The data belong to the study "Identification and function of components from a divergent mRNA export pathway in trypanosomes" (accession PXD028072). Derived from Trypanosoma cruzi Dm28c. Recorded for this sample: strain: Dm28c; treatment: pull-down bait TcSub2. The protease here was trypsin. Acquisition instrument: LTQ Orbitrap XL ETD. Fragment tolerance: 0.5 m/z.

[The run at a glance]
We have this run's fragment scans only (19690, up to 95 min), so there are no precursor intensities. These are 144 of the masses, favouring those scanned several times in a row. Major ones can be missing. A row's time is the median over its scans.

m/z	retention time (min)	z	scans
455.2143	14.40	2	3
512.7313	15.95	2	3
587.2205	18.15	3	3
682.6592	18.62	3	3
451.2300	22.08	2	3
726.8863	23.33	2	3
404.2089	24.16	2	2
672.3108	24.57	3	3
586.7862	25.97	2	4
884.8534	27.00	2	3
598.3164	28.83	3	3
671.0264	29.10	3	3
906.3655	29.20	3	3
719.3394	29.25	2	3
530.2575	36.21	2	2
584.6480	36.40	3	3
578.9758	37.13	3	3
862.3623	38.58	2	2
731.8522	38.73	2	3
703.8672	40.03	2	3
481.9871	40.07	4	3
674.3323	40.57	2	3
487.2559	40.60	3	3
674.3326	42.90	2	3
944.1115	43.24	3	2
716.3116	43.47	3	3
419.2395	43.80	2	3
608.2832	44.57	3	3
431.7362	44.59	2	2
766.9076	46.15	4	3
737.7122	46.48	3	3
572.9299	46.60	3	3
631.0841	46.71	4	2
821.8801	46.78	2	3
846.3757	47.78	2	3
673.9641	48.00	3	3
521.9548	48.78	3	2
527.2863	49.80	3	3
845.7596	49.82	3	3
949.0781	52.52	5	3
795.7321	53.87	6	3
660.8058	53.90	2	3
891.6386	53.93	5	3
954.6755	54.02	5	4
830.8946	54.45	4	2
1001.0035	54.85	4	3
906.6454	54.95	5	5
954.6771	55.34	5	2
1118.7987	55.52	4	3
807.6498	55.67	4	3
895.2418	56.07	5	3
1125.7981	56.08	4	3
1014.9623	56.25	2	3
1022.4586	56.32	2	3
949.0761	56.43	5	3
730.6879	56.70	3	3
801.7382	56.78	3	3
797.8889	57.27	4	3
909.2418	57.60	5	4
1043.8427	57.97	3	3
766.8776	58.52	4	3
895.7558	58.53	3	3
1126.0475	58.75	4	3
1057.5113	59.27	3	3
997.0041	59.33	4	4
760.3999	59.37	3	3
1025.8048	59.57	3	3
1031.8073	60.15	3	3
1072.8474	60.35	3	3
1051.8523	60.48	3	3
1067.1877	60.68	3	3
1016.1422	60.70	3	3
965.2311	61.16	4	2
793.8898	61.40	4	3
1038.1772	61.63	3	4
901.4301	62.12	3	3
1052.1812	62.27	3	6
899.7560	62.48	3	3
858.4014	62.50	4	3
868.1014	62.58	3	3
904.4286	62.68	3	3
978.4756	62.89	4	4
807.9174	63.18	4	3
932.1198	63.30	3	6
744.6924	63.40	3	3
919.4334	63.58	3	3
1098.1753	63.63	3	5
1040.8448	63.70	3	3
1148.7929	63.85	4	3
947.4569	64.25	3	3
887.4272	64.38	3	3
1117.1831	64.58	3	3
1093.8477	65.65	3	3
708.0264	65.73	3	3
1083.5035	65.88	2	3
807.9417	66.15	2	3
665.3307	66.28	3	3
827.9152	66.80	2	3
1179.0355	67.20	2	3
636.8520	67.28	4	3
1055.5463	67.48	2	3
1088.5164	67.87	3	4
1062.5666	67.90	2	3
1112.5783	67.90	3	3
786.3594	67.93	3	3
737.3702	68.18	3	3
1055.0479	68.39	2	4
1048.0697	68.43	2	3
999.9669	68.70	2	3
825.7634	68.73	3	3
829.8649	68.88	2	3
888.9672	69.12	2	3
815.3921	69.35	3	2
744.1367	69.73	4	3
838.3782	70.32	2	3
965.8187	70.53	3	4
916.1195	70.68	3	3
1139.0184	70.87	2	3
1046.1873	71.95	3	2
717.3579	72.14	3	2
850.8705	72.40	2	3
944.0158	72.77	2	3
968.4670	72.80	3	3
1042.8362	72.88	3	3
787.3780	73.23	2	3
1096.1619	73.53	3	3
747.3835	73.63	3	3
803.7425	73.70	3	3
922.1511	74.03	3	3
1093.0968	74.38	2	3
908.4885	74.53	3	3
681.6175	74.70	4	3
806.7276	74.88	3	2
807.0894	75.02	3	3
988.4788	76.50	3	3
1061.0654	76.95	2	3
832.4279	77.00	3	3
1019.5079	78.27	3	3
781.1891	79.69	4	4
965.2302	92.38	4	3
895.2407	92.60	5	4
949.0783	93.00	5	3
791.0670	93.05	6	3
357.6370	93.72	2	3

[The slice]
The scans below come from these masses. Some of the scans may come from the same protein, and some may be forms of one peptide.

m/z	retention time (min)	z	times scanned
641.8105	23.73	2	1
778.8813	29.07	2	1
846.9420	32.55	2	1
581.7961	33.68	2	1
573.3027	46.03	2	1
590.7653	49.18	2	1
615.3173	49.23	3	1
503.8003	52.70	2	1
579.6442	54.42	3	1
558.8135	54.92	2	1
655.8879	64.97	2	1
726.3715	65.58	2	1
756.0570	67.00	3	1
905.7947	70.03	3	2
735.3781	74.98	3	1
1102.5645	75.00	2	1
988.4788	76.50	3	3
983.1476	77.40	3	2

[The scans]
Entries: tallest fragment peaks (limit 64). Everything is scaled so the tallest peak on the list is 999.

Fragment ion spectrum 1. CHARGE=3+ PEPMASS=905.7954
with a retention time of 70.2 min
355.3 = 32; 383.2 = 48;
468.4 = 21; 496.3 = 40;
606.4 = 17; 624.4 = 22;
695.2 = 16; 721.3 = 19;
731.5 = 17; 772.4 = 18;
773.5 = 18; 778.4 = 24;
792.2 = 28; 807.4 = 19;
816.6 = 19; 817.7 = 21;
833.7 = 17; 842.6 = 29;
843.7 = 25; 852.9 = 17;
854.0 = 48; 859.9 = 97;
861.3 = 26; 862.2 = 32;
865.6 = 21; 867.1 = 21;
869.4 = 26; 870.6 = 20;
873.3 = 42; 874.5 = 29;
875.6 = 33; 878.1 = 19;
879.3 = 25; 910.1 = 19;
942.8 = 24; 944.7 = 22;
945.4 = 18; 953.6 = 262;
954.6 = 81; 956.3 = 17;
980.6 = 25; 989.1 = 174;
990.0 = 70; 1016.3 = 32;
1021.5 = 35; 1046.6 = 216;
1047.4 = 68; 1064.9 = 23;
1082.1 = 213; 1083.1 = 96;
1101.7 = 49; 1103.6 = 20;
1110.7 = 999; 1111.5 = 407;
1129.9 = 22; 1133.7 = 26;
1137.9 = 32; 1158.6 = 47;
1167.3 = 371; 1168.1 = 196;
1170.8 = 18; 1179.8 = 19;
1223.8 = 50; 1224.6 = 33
Shortlist: {"GVLILGADASPYDVVSHFPVMAEEAK": "fairly high"}
Interpreted peaks:
m/z 383.2: b4
m/z 496.3: b5
m/z 624.4: b7
m/z 953.6: y17^2
m/z 989.1: y18^2
m/z 1021.5: y9
m/z 1046.6: y19^2
m/z 1082.1: y20^2
m/z 1110.7: y21^2
m/z 1158.6: y10
m/z 1167.3: y22^2
m/z 1223.8: y23^2

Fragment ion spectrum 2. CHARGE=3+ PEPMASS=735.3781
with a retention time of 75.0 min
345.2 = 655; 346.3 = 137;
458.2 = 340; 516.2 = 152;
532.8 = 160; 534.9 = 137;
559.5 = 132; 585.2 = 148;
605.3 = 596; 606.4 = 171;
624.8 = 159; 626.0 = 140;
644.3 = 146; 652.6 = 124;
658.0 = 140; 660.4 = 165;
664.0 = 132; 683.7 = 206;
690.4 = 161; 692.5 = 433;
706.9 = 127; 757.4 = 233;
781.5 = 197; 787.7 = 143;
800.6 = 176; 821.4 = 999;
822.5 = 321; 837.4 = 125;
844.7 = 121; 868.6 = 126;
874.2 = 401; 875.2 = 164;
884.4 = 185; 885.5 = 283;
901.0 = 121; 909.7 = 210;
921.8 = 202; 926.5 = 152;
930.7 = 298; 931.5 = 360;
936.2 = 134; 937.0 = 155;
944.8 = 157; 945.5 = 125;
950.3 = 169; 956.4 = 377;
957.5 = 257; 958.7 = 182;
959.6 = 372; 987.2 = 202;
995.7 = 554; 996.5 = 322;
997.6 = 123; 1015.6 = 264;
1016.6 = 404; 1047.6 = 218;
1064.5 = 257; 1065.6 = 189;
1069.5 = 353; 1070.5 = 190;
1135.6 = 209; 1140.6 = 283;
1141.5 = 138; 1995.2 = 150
Shortlist: {"DVTAEQLQALANESEFLGLR": "high"}
Interpreted peaks:
m/z 345.2: y3
m/z 458.2: y4
m/z 516.2: b5
m/z 532.8: y9^2
m/z 605.3: y5
m/z 606.4: y5 13C
m/z 624.8: y11^2
m/z 644.3: b6
m/z 660.4: y12^2
m/z 692.5: b13^2
m/z 757.4: b7
m/z 800.6: b15^2
m/z 821.4: y7
m/z 822.5: y7 13C
m/z 874.2: b16^2
m/z 885.5: b8
m/z 901.0: y16-NH3^2 or y16-H2O^2
m/z 909.7: y16^2
m/z 930.7: b17^2
m/z 944.8: y17^2
m/z 956.4: b9
m/z 957.5: b9 13C
m/z 995.7: y18^2
m/z 1015.6: b19^2
m/z 1047.6: y9-NH3
m/z 1064.5: y9
m/z 1065.6: y9 13C
m/z 1069.5: b10
m/z 1070.5: b10 13C
m/z 1135.6: y10
m/z 1140.6: b11
m/z 1141.5: b11 13C

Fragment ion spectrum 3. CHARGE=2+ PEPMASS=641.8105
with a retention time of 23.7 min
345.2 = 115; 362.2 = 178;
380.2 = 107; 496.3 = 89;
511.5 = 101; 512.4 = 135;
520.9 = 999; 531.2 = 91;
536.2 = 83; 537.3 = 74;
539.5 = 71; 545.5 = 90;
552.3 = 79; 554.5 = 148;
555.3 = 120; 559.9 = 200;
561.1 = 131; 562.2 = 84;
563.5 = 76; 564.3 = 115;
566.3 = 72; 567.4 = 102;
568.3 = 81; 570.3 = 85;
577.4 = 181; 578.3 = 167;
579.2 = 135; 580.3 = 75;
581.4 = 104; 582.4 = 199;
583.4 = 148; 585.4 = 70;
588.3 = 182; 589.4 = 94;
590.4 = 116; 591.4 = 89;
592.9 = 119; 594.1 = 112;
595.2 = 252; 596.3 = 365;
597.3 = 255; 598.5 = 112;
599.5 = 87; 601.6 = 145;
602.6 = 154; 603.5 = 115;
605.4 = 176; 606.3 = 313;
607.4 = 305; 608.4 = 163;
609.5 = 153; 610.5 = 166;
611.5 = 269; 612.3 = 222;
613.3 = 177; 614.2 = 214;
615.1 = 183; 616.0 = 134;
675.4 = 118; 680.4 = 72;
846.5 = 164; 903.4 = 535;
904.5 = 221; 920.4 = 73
Shortlist: {"ELHGGNSGGEIGR": "high"}
Interpreted peaks:
m/z 345.2: y3
m/z 362.2: b3-H2O
m/z 380.2: b3
m/z 520.9: y11^2
m/z 531.2: y5
m/z 588.3: y6
m/z 589.4: y6 13C
m/z 590.4: b6-H2O
m/z 675.4: y7
m/z 846.5: y9
m/z 903.4: y10
m/z 904.5: y10 13C
m/z 920.4: b10-H2O

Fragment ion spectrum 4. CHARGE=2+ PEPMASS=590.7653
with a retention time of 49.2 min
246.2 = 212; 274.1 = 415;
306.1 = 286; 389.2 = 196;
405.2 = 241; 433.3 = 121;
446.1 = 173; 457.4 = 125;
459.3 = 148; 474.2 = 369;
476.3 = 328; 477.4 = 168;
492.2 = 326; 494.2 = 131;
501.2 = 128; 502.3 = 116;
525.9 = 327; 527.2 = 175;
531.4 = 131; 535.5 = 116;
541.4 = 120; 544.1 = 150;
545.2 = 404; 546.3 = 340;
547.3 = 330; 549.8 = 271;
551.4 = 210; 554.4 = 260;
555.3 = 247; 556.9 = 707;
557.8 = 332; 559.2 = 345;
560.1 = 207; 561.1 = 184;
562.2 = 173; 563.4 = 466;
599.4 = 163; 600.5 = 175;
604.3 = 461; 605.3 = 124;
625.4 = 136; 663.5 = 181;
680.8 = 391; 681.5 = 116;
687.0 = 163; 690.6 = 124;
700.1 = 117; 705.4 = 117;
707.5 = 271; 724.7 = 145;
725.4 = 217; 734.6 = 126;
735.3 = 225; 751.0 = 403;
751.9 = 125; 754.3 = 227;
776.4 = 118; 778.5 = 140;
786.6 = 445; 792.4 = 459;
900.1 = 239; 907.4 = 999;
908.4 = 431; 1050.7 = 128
Shortlist: {"SWDGMQAVMR": "high"}
Interpreted peaks:
m/z 246.2: a2
m/z 274.1: b2
m/z 306.1: y2
m/z 389.2: b3
m/z 405.2: y3
m/z 446.1: b4
m/z 476.3: y4
m/z 604.3: y5
m/z 605.3: y5 13C
m/z 705.4: b6
m/z 735.3: y6
m/z 776.4: b7
m/z 792.4: y7
m/z 907.4: y8
m/z 908.4: y8 13C

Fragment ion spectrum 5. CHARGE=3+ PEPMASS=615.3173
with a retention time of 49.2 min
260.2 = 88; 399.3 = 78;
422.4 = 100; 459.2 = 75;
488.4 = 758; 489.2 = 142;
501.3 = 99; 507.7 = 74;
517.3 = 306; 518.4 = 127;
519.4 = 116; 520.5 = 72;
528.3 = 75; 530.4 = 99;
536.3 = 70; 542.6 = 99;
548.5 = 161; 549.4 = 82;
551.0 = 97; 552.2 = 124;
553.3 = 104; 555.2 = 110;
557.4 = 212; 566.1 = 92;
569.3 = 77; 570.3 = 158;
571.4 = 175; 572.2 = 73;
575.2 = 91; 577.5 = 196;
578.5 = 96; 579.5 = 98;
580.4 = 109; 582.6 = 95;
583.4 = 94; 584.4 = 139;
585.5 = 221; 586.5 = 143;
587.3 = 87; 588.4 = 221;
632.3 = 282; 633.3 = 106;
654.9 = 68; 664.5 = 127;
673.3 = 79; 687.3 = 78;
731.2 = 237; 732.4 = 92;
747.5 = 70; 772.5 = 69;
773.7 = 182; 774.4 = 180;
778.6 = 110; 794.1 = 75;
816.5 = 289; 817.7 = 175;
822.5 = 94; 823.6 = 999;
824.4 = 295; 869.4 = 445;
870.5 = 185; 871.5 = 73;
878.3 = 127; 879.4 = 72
Shortlist: {"VVVNDKDVPFVDPNMR": "high"}
Interpreted peaks:
m/z 488.4: y8^2
m/z 517.3: y4
m/z 518.4: y4 13C
m/z 557.4: b10^2
m/z 632.3: y5
m/z 633.3: y5 13C
m/z 664.5: b12^2
m/z 731.2: y6
m/z 773.7: y13^2
m/z 823.6: y14^2
m/z 869.4: b8
m/z 870.5: b8 13C
m/z 878.3: y7
m/z 879.4: y7 13C

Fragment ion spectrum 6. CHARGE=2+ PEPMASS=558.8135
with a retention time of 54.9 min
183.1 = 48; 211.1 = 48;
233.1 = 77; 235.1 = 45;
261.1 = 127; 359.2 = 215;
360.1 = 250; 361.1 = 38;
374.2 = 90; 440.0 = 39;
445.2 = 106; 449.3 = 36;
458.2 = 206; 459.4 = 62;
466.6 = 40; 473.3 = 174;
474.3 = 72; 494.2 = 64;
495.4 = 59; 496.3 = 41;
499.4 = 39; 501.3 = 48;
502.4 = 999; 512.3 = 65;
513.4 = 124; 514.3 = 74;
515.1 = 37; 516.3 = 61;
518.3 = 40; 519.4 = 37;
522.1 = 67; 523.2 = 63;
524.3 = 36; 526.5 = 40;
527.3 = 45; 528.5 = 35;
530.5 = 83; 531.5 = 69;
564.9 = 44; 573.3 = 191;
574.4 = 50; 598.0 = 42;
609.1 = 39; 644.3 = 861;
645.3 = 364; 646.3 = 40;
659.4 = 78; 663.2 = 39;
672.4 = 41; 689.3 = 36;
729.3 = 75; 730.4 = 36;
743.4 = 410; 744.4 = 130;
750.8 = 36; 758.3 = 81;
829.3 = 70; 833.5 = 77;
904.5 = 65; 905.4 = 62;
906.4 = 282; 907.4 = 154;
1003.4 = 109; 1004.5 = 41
Shortlist: {"IPYVWVPSR": "high"}
Interpreted peaks:
m/z 183.1: a2
m/z 211.1: b2
m/z 359.2: y3
m/z 374.2: b3
m/z 445.2: a4 or y7-H2O^2
m/z 458.2: y4
m/z 459.4: y4 13C
m/z 473.3: b4
m/z 474.3: b4 13C
m/z 502.4: y8^2
m/z 644.3: y5
m/z 645.3: y5 13C
m/z 659.4: b5
m/z 743.4: y6
m/z 744.4: y6 13C
m/z 758.3: b6
m/z 906.4: y7
m/z 907.4: y7 13C
m/z 1003.4: y8
m/z 1004.5: y8 13C

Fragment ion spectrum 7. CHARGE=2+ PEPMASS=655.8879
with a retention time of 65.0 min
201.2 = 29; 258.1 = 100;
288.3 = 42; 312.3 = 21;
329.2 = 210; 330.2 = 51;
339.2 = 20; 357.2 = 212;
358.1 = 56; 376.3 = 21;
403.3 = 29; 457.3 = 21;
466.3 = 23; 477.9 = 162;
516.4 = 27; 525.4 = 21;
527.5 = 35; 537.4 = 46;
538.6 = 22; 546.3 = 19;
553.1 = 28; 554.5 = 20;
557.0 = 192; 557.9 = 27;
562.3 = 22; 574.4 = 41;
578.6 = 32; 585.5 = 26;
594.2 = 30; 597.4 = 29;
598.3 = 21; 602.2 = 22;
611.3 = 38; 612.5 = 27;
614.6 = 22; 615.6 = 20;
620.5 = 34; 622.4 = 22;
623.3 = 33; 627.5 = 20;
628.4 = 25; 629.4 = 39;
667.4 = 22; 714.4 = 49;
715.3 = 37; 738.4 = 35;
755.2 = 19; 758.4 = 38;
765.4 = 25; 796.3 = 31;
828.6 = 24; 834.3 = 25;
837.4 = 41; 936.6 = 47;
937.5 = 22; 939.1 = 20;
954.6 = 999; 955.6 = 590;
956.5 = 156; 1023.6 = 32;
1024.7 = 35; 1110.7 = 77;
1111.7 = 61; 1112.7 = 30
Shortlist: {"SIGVPVELIDLR": "high"}
Interpreted peaks:
m/z 201.2: b2
m/z 258.1: b3
m/z 288.3: y2
m/z 329.2: a4
m/z 339.2: b4-H2O
m/z 357.2: b4
m/z 358.1: b4 13C
m/z 403.3: y3
m/z 477.9: y8^2
m/z 516.4: y4
m/z 611.3: y5-H2O
m/z 629.4: y5
m/z 758.4: y6
m/z 936.6: y8-H2O
m/z 954.6: y8
m/z 955.6: y8 13C
m/z 1023.6: b10
m/z 1110.7: y10
m/z 1111.7: y10 13C

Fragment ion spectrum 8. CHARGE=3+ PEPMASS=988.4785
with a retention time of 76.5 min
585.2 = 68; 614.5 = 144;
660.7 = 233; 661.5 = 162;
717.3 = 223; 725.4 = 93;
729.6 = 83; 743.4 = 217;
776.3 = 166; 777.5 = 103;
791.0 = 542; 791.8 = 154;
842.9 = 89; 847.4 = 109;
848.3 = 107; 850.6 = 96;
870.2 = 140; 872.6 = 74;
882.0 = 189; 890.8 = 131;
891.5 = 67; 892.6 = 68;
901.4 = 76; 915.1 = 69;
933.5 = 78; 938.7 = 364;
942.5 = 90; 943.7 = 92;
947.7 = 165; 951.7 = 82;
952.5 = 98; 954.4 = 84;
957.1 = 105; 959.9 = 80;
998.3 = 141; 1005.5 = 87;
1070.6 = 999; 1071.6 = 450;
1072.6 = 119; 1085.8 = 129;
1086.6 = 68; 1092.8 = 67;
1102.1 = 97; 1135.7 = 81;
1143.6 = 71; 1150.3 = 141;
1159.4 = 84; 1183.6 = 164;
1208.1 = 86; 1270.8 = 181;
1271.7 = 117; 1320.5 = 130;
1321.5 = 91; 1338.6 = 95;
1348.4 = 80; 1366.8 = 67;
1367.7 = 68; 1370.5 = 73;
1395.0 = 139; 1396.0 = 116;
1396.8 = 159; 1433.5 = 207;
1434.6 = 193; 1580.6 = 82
Shortlist: {"M[Oxidation]EEQLEDDENALFLSLTPEEVVQLR": "high"}
Interpreted peaks:
m/z 614.5: y5
m/z 717.3: b12^2
m/z 725.4: y6-H2O
m/z 743.4: y6
m/z 776.3: b6
m/z 777.5: b6 13C
m/z 791.0: b13^2
m/z 847.4: b14^2
m/z 872.6: y7
m/z 882.0: b15-H2O^2
m/z 890.8: b15^2
m/z 915.1: y16^2
m/z 938.7: b16-H2O^2
m/z 947.7: b16^2
m/z 952.5: y8-NH3
m/z 998.3: b17^2
m/z 1070.6: y9
m/z 1071.6: y9 13C
m/z 1102.1: b19-H2O^2
m/z 1159.4: y20^2
m/z 1183.6: y10
m/z 1270.8: y11
m/z 1271.7: y11 13C
m/z 1320.5: b11
m/z 1321.5: b11 13C
m/z 1338.6: b23^2
m/z 1366.8: y12-NH3
m/z 1367.7: y12-NH3 13C
m/z 1433.5: b12
m/z 1434.6: b12 13C
m/z 1580.6: b13

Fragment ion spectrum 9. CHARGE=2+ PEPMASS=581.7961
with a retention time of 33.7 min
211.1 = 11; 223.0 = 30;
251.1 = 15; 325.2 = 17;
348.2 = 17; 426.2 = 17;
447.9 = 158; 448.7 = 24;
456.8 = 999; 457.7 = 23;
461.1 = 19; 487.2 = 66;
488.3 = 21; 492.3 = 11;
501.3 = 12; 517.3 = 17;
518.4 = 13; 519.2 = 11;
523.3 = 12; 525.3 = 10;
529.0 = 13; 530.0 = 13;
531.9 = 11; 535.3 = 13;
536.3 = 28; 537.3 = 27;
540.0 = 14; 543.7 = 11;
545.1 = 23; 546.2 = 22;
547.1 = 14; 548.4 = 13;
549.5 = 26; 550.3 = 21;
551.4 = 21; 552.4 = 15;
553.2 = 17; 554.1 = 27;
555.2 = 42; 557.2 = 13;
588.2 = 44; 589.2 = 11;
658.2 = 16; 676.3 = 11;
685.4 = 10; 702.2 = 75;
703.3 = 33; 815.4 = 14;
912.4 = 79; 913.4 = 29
Shortlist: {"SYPLNTPSQR": "high"}
Interpreted peaks:
m/z 223.0: a2
m/z 447.9: y8-H2O^2
m/z 456.8: y8^2
m/z 487.2: y4
m/z 488.3: y4 13C
m/z 588.2: y5
m/z 589.2: y5 13C
m/z 702.2: y6
m/z 703.3: y6 13C
m/z 912.4: y8
m/z 913.4: y8 13C

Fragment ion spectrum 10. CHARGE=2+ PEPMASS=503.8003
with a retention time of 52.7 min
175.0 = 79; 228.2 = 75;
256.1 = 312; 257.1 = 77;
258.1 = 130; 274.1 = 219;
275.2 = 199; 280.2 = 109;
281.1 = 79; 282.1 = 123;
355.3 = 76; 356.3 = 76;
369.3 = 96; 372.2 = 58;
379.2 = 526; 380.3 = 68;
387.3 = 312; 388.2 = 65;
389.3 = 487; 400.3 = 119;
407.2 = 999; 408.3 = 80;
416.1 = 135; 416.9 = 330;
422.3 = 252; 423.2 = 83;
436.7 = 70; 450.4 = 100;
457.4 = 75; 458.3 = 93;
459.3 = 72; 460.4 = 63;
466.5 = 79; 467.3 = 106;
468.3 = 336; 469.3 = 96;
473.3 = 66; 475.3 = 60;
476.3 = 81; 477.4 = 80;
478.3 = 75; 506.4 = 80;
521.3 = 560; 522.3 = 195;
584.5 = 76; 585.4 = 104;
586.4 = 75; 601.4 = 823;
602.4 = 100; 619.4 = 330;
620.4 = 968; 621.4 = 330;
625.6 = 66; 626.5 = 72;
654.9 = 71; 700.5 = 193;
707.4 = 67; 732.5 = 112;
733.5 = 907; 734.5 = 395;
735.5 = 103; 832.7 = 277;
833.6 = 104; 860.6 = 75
Shortlist: {"SSVLVVFGAK": "high"}
Interpreted peaks:
m/z 175.0: b2
m/z 256.1: b3-H2O
m/z 258.1: y3-NH3
m/z 274.1: b3
m/z 275.2: y3
m/z 369.3: b4-H2O
m/z 387.3: b4
m/z 388.2: b4 13C
m/z 416.9: y8^2
m/z 422.3: y4
m/z 423.2: y4 13C
m/z 458.3: a5
m/z 468.3: b5-H2O
m/z 469.3: b5-H2O 13C
m/z 521.3: y5
m/z 522.3: y5 13C
m/z 585.4: b6
m/z 620.4: y6
m/z 621.4: y6 13C
m/z 732.5: b7
m/z 733.5: y7
m/z 734.5: y7 13C
m/z 832.7: y8
m/z 833.6: y8 13C
m/z 860.6: b9

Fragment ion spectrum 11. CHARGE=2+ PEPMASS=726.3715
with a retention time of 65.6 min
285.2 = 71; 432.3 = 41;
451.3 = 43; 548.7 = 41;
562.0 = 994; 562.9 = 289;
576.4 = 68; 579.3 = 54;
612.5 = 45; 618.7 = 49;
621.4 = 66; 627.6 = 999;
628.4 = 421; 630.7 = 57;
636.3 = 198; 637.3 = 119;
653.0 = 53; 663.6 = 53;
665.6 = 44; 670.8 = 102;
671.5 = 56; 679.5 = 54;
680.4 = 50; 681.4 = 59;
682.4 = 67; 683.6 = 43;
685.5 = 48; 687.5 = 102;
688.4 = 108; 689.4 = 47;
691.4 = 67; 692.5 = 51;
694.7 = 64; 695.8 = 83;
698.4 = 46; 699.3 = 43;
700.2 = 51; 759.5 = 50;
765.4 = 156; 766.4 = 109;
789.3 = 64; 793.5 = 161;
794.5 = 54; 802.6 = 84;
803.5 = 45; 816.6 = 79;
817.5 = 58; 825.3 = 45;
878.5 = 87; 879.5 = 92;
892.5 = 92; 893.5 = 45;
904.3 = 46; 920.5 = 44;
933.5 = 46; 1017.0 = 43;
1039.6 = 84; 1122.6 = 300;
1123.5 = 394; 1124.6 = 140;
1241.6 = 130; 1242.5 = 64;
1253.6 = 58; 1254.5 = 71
Shortlist: {"VVMPFLEGFQER": "high"}
Interpreted peaks:
m/z 432.3: y3
m/z 562.0: y9^2
m/z 579.3: y4
m/z 627.6: y10^2
m/z 636.3: y5
m/z 687.5: b6
m/z 765.4: y6
m/z 816.6: b7
m/z 878.5: y7
m/z 1122.6: y9
m/z 1253.6: y10

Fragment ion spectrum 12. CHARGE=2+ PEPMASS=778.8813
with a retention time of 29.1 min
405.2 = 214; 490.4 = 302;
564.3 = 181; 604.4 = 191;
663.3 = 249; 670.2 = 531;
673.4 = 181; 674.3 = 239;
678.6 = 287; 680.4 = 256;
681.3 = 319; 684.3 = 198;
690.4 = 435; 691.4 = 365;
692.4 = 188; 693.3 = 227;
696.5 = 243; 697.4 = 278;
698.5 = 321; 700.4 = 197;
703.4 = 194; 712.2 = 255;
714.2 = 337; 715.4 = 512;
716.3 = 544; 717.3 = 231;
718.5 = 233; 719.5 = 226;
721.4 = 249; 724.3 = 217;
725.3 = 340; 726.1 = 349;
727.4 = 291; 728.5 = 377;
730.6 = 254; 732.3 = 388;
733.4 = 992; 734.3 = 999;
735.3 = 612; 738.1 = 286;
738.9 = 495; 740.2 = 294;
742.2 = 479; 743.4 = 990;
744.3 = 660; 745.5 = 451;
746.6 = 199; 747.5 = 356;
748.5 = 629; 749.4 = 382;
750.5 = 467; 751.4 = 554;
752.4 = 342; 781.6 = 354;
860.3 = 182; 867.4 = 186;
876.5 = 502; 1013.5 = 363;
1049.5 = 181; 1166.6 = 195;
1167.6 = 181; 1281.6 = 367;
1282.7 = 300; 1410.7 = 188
Shortlist: {"AEQTNHSVSIVDEK": "high"}
Interpreted peaks:
m/z 490.4: y4
m/z 564.3: y10^2
m/z 663.3: b6-H2O
m/z 673.4: y6-NH3
m/z 681.3: b6
m/z 690.4: y6
m/z 743.4: y13^2
m/z 867.4: b8
m/z 876.5: y8
m/z 1013.5: y9
m/z 1049.5: b10-H2O
m/z 1166.6: b11
m/z 1167.6: b11 13C
m/z 1281.6: b12
m/z 1282.7: b12 13C
m/z 1410.7: b13

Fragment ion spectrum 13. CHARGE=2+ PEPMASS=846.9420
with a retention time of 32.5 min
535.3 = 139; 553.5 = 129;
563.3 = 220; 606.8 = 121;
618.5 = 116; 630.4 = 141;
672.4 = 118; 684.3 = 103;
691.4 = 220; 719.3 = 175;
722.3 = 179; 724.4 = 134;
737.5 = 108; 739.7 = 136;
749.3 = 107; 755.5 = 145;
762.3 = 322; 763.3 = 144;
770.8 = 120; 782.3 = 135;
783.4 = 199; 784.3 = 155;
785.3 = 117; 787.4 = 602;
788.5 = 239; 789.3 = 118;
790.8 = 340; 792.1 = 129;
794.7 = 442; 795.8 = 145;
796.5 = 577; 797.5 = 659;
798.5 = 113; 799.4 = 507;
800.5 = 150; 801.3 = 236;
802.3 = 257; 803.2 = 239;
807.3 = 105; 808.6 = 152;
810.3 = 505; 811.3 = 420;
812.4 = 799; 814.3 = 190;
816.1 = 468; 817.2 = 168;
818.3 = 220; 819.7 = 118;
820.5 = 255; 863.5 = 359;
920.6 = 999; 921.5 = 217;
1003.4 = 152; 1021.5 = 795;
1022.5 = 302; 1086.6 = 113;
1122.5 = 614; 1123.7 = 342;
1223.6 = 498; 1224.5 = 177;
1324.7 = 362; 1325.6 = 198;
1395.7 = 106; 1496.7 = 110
Shortlist: {"VPTATTTTGTAQSSTIR": "high"}
Interpreted peaks:
m/z 563.3: y5
m/z 672.4: b7
m/z 691.4: y6
m/z 762.3: y7
m/z 763.3: y7 13C
m/z 797.5: y16^2
m/z 812.4: b9-H2O
m/z 863.5: y8
m/z 920.6: y9
m/z 921.5: y9 13C
m/z 1021.5: y10
m/z 1022.5: y10 13C
m/z 1122.5: y11
m/z 1123.7: y11 13C
m/z 1223.6: y12
m/z 1224.5: y12 13C
m/z 1324.7: y13
m/z 1325.6: y13 13C
m/z 1395.7: y14
m/z 1496.7: y15

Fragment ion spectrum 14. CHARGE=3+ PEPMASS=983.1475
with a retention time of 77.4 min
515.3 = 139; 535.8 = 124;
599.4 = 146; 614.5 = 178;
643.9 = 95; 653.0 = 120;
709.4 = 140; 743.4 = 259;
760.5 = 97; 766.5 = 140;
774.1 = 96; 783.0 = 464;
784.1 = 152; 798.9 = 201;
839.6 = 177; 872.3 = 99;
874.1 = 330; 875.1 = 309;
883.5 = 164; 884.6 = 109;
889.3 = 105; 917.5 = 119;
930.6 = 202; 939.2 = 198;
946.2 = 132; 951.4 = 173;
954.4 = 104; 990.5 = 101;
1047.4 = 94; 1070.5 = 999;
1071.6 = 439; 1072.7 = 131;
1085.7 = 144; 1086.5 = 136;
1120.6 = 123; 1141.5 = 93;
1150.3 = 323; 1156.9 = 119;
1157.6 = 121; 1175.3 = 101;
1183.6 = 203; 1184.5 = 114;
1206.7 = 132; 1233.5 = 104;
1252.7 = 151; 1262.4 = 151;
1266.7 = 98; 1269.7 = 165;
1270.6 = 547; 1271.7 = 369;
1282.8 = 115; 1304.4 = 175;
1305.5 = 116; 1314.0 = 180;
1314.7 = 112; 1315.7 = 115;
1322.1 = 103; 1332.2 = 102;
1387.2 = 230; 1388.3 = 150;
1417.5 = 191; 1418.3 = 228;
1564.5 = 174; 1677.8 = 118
Relative to scan 8, this peptide measures about 15.99 Da lighter. Recurring here: that scan's y6, y7, y9, y10 and y11. Moved by the same mass, divided by the ion's charge: that scan's b11 to 1304.4, b12 to 1417.5, b12^2 to 709.4, b13 to 1564.5, b13^2 to 783.0.
Shortlist: {"MEEQLEDDENALFLSLTPEEVVQLR": "high"}
Interpreted peaks:
m/z 515.3: y4
m/z 535.8: y9^2
m/z 709.4: b12^2
m/z 743.4: y6
m/z 783.0: b13^2
m/z 839.6: b14^2
m/z 872.3: y7
m/z 874.1: b15-H2O^2
m/z 951.4: y8-H2O
m/z 1070.5: y9
m/z 1071.6: y9 13C
m/z 1183.6: y10
m/z 1184.5: y10 13C
m/z 1206.7: y21-H2O^2
m/z 1233.5: b10
m/z 1266.7: b22^2
m/z 1270.6: y11
m/z 1271.7: y11 13C
m/z 1304.4: b11
m/z 1305.5: b11 13C
m/z 1387.2: b24^2
m/z 1417.5: b12
m/z 1564.5: b13
m/z 1677.8: b14

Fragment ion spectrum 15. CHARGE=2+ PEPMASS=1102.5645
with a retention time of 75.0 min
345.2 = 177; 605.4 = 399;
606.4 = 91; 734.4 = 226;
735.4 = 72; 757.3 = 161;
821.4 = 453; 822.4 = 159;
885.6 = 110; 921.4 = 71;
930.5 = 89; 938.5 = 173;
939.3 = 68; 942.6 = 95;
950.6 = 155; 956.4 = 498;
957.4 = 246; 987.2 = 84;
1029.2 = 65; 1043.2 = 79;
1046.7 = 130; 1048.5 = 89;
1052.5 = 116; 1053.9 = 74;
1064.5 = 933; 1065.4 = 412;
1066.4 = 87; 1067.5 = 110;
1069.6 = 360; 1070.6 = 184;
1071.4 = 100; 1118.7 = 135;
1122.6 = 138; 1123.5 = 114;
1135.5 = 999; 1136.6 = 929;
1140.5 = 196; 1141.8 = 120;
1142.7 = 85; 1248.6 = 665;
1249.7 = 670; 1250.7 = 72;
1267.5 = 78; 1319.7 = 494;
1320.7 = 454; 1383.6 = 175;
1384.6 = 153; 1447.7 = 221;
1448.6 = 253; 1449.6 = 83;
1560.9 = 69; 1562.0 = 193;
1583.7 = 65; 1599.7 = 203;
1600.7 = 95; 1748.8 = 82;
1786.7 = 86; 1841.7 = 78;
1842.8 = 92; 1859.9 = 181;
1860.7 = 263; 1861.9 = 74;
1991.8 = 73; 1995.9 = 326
The same neutral mass as scan 2, at another charge and at about the same time. The peaks in common include that scan's b9, b10, b11, y3, y5, y7, y9 and y10.
Shortlist: {"DVTAEQLQALANESEFLGLR": "high"}
Interpreted peaks:
m/z 345.2: y3
m/z 605.4: y5
m/z 606.4: y5 13C
m/z 734.4: y6
m/z 735.4: y6 13C
m/z 757.3: b7
m/z 821.4: y7
m/z 822.4: y7 13C
m/z 938.5: b9-H2O
m/z 950.6: y8
m/z 956.4: b9
m/z 957.4: b9 13C
m/z 1052.5: b10-NH3
m/z 1064.5: y9
m/z 1065.4: y9 13C
m/z 1069.6: b10
m/z 1070.6: b10 13C
m/z 1122.6: b11-H2O
m/z 1135.5: y10
m/z 1140.5: b11
m/z 1248.6: y11
m/z 1319.7: y12
m/z 1320.7: y12 13C
m/z 1383.6: b13
m/z 1384.6: b13 13C
m/z 1447.7: y13
m/z 1560.9: y14
m/z 1599.7: b15
m/z 1600.7: b15 13C
m/z 1841.7: b17-H2O
m/z 1859.9: b17

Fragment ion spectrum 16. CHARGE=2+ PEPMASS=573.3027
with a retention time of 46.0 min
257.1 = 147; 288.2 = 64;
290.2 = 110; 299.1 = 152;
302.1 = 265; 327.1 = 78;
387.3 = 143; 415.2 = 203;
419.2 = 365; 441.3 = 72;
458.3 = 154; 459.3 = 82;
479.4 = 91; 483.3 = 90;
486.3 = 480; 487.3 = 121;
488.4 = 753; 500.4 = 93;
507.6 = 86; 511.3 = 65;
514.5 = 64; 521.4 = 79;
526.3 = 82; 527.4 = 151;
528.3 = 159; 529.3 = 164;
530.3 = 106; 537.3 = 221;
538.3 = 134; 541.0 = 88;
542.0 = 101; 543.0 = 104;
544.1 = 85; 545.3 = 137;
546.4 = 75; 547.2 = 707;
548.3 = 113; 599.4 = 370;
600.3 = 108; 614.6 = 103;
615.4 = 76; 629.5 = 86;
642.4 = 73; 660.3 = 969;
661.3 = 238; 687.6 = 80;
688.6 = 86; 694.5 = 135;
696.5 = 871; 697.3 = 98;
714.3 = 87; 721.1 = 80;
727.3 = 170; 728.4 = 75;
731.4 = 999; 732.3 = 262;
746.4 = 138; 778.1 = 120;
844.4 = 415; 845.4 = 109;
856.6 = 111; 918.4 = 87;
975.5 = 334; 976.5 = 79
Shortlist: {"AVMLALQEDR": "high"}
Interpreted peaks:
m/z 290.2: y2
m/z 302.1: b3
m/z 387.3: a4
m/z 415.2: b4
m/z 419.2: y3
m/z 458.3: a5
m/z 486.3: b5
m/z 487.3: b5 13C
m/z 488.4: y8^2
m/z 547.2: y4
m/z 548.3: y4 13C
m/z 599.4: b6
m/z 600.3: b6 13C
m/z 642.4: y5-H2O
m/z 660.3: y5
m/z 661.3: y5 13C
m/z 714.3: y6-NH3
m/z 727.3: b7
m/z 728.4: b7 13C
m/z 731.4: y6
m/z 732.3: y6 13C
m/z 844.4: y7
m/z 845.4: y7 13C
m/z 856.6: b8
m/z 975.5: y8
m/z 976.5: y8 13C

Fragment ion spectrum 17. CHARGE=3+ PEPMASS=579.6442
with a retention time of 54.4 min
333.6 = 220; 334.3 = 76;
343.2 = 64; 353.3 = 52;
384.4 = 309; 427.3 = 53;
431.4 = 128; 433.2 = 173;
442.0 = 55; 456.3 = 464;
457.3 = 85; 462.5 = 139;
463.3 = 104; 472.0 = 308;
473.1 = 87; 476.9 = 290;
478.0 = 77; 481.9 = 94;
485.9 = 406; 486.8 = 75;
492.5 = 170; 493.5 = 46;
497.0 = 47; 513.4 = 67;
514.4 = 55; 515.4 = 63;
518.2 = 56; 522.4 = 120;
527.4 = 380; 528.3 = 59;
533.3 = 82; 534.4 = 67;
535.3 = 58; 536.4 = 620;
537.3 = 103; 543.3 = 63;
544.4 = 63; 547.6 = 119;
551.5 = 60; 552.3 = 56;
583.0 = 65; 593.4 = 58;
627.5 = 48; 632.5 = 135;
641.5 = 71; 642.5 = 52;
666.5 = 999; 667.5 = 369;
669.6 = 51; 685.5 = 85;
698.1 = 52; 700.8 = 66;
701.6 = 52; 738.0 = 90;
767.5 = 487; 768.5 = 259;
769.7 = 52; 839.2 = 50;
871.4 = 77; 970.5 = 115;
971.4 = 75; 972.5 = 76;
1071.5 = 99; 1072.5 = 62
Shortlist: {"LMHLDC[Carbamidomethyl]TVTPLPLAR": "fairly high"}
Interpreted peaks:
m/z 384.4: y7^2
m/z 456.3: y4
m/z 457.3: y4 13C
m/z 476.9: b8-H2O^2
m/z 485.9: b8^2
m/z 527.4: b9-H2O^2
m/z 536.4: b9^2
m/z 632.5: b11-H2O^2
m/z 641.5: b11^2
m/z 666.5: y6
m/z 667.5: y6 13C
m/z 767.5: y7
m/z 768.5: y7 13C
m/z 871.4: b7
m/z 970.5: b8
m/z 971.4: b8 13C
m/z 1071.5: b9
m/z 1072.5: b9 13C

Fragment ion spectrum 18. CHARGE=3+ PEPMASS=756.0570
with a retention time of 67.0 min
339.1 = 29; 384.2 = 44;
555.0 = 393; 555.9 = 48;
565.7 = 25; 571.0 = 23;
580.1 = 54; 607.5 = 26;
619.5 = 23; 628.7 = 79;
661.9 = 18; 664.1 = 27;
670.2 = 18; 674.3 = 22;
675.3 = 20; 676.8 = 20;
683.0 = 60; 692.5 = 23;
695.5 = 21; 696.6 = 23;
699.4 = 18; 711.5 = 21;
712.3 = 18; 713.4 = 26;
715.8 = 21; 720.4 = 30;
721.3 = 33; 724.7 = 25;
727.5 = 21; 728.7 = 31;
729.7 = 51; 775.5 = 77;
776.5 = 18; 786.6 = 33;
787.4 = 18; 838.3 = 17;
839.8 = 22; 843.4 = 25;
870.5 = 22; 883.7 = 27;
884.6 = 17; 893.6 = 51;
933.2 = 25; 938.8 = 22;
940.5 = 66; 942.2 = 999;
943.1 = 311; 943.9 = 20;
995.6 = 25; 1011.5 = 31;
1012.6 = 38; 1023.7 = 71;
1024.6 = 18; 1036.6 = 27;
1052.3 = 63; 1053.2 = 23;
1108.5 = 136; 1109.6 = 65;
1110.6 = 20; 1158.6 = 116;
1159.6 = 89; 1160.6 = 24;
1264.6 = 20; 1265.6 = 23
Shortlist: {"YGYPTLAHVGVPAGFEALFEK": "high"}
Interpreted peaks:
m/z 384.2: b3
m/z 555.0: y10^2
m/z 692.5: b14^2
m/z 786.6: y15^2
m/z 893.6: y17^2
m/z 940.5: y8
m/z 942.2: y18^2
m/z 1011.5: y9
m/z 1023.7: y19^2
m/z 1108.5: y10
m/z 1109.6: y10 13C
m/z 1158.6: b11
m/z 1159.6: b11 13C
m/z 1264.6: y12

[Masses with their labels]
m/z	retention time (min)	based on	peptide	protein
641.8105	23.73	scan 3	ELHGGNSGGEIGR	Flagellar attachment zone protein 1 conserved domain-containing protein (A0A2V2VFP9)
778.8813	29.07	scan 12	AEQTNHSVSIVDEK	Flagellar attachment zone protein 1 conserved domain-containing protein (A0A2V2VFP9)
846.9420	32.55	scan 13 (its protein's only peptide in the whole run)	VPTATTTTGTAQSSTIR	Uncharacterized protein (A0A2V2VWG8) (rests on one peptide)
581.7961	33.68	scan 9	SYPLNTPSQR	Flagellar attachment zone protein 1 conserved domain-containing protein (A0A2V2VFP9)
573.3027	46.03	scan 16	AVMLALQEDR	Flagellar attachment zone protein 1 conserved domain-containing protein (A0A2V2VFP9)
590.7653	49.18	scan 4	SWDGMQAVMR	Flagellar attachment zone protein 1 conserved domain-containing protein (A0A2V2VFP9)
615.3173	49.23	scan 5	VVVNDKDVPFVDPNMR	Carbamoyl phosphate synthase arginine-specific large chain (A0A2V2WDI8)
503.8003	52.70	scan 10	SSVLVVFGAK	Flagellar attachment zone protein 1 conserved domain-containing protein (A0A2V2VFP9)
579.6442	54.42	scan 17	LMHLDC[Carbamidomethyl]TVTPLPLAR	Flagellar attachment zone protein 1 conserved domain-containing protein (A0A2V2VFP9)
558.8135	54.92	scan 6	IPYVWVPSR	Putative ribosomal protein S6 (A0A2V2X632)
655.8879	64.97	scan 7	SIGVPVELIDLR	Carbamoyl phosphate synthase arginine-specific large chain (A0A2V2WDI8)
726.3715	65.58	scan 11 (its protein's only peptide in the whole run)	VVMPFLEGFQER	Cytochrome P450 (V5AWA4) (rests on one peptide)
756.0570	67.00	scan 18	YGYPTLAHVGVPAGFEALFEK	Flagellar attachment zone protein 1 conserved domain-containing protein (A0A2V2VFP9)
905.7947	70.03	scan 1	GVLILGADASPYDVVSHFPVMAEEAK	Putative ribosomal protein S6 (A0A2V2X632)
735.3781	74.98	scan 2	DVTAEQLQALANESEFLGLR	Flagellar attachment zone protein 1 conserved domain-containing protein (A0A2V2VFP9)
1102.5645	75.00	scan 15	DVTAEQLQALANESEFLGLR	Flagellar attachment zone protein 1 conserved domain-containing protein (A0A2V2VFP9)
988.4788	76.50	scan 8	M[Oxidation]EEQLEDDENALFLSLTPEEVVQLR	Flagellar attachment zone protein 1 conserved domain-containing protein (A0A2V2VFP9)
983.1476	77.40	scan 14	MEEQLEDDENALFLSLTPEEVVQLR	Flagellar attachment zone protein 1 conserved domain-containing protein (A0A2V2VFP9)

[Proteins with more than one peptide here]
- Scans 1 and 6: 2 peptides of Putative ribosomal protein S6 (C3747_29g226, A0A2V2X632). These scans cover residues 72-106 of its 148 residues.
- Scans 2, 3, 4, 8, 9, 10, 12, 14, 15, 16, 17 and 18: 10 peptides of Flagellar attachment zone protein 1 conserved domain-containing protein (C4B63_24g197, A0A2V2VFP9). These scans cover residues 51-64, 161-170, 173-182, 190-204, 218-230, 350-384, 547-566, 577-586 and 647-667 of its 795 residues.
- Scans 5 and 7: 2 peptides of Carbamoyl phosphate synthase arginine-specific large chain (C3747_145g77, A0A2V2WDI8). These scans cover residues 146-161 and 1513-1524 of its 1834 residues.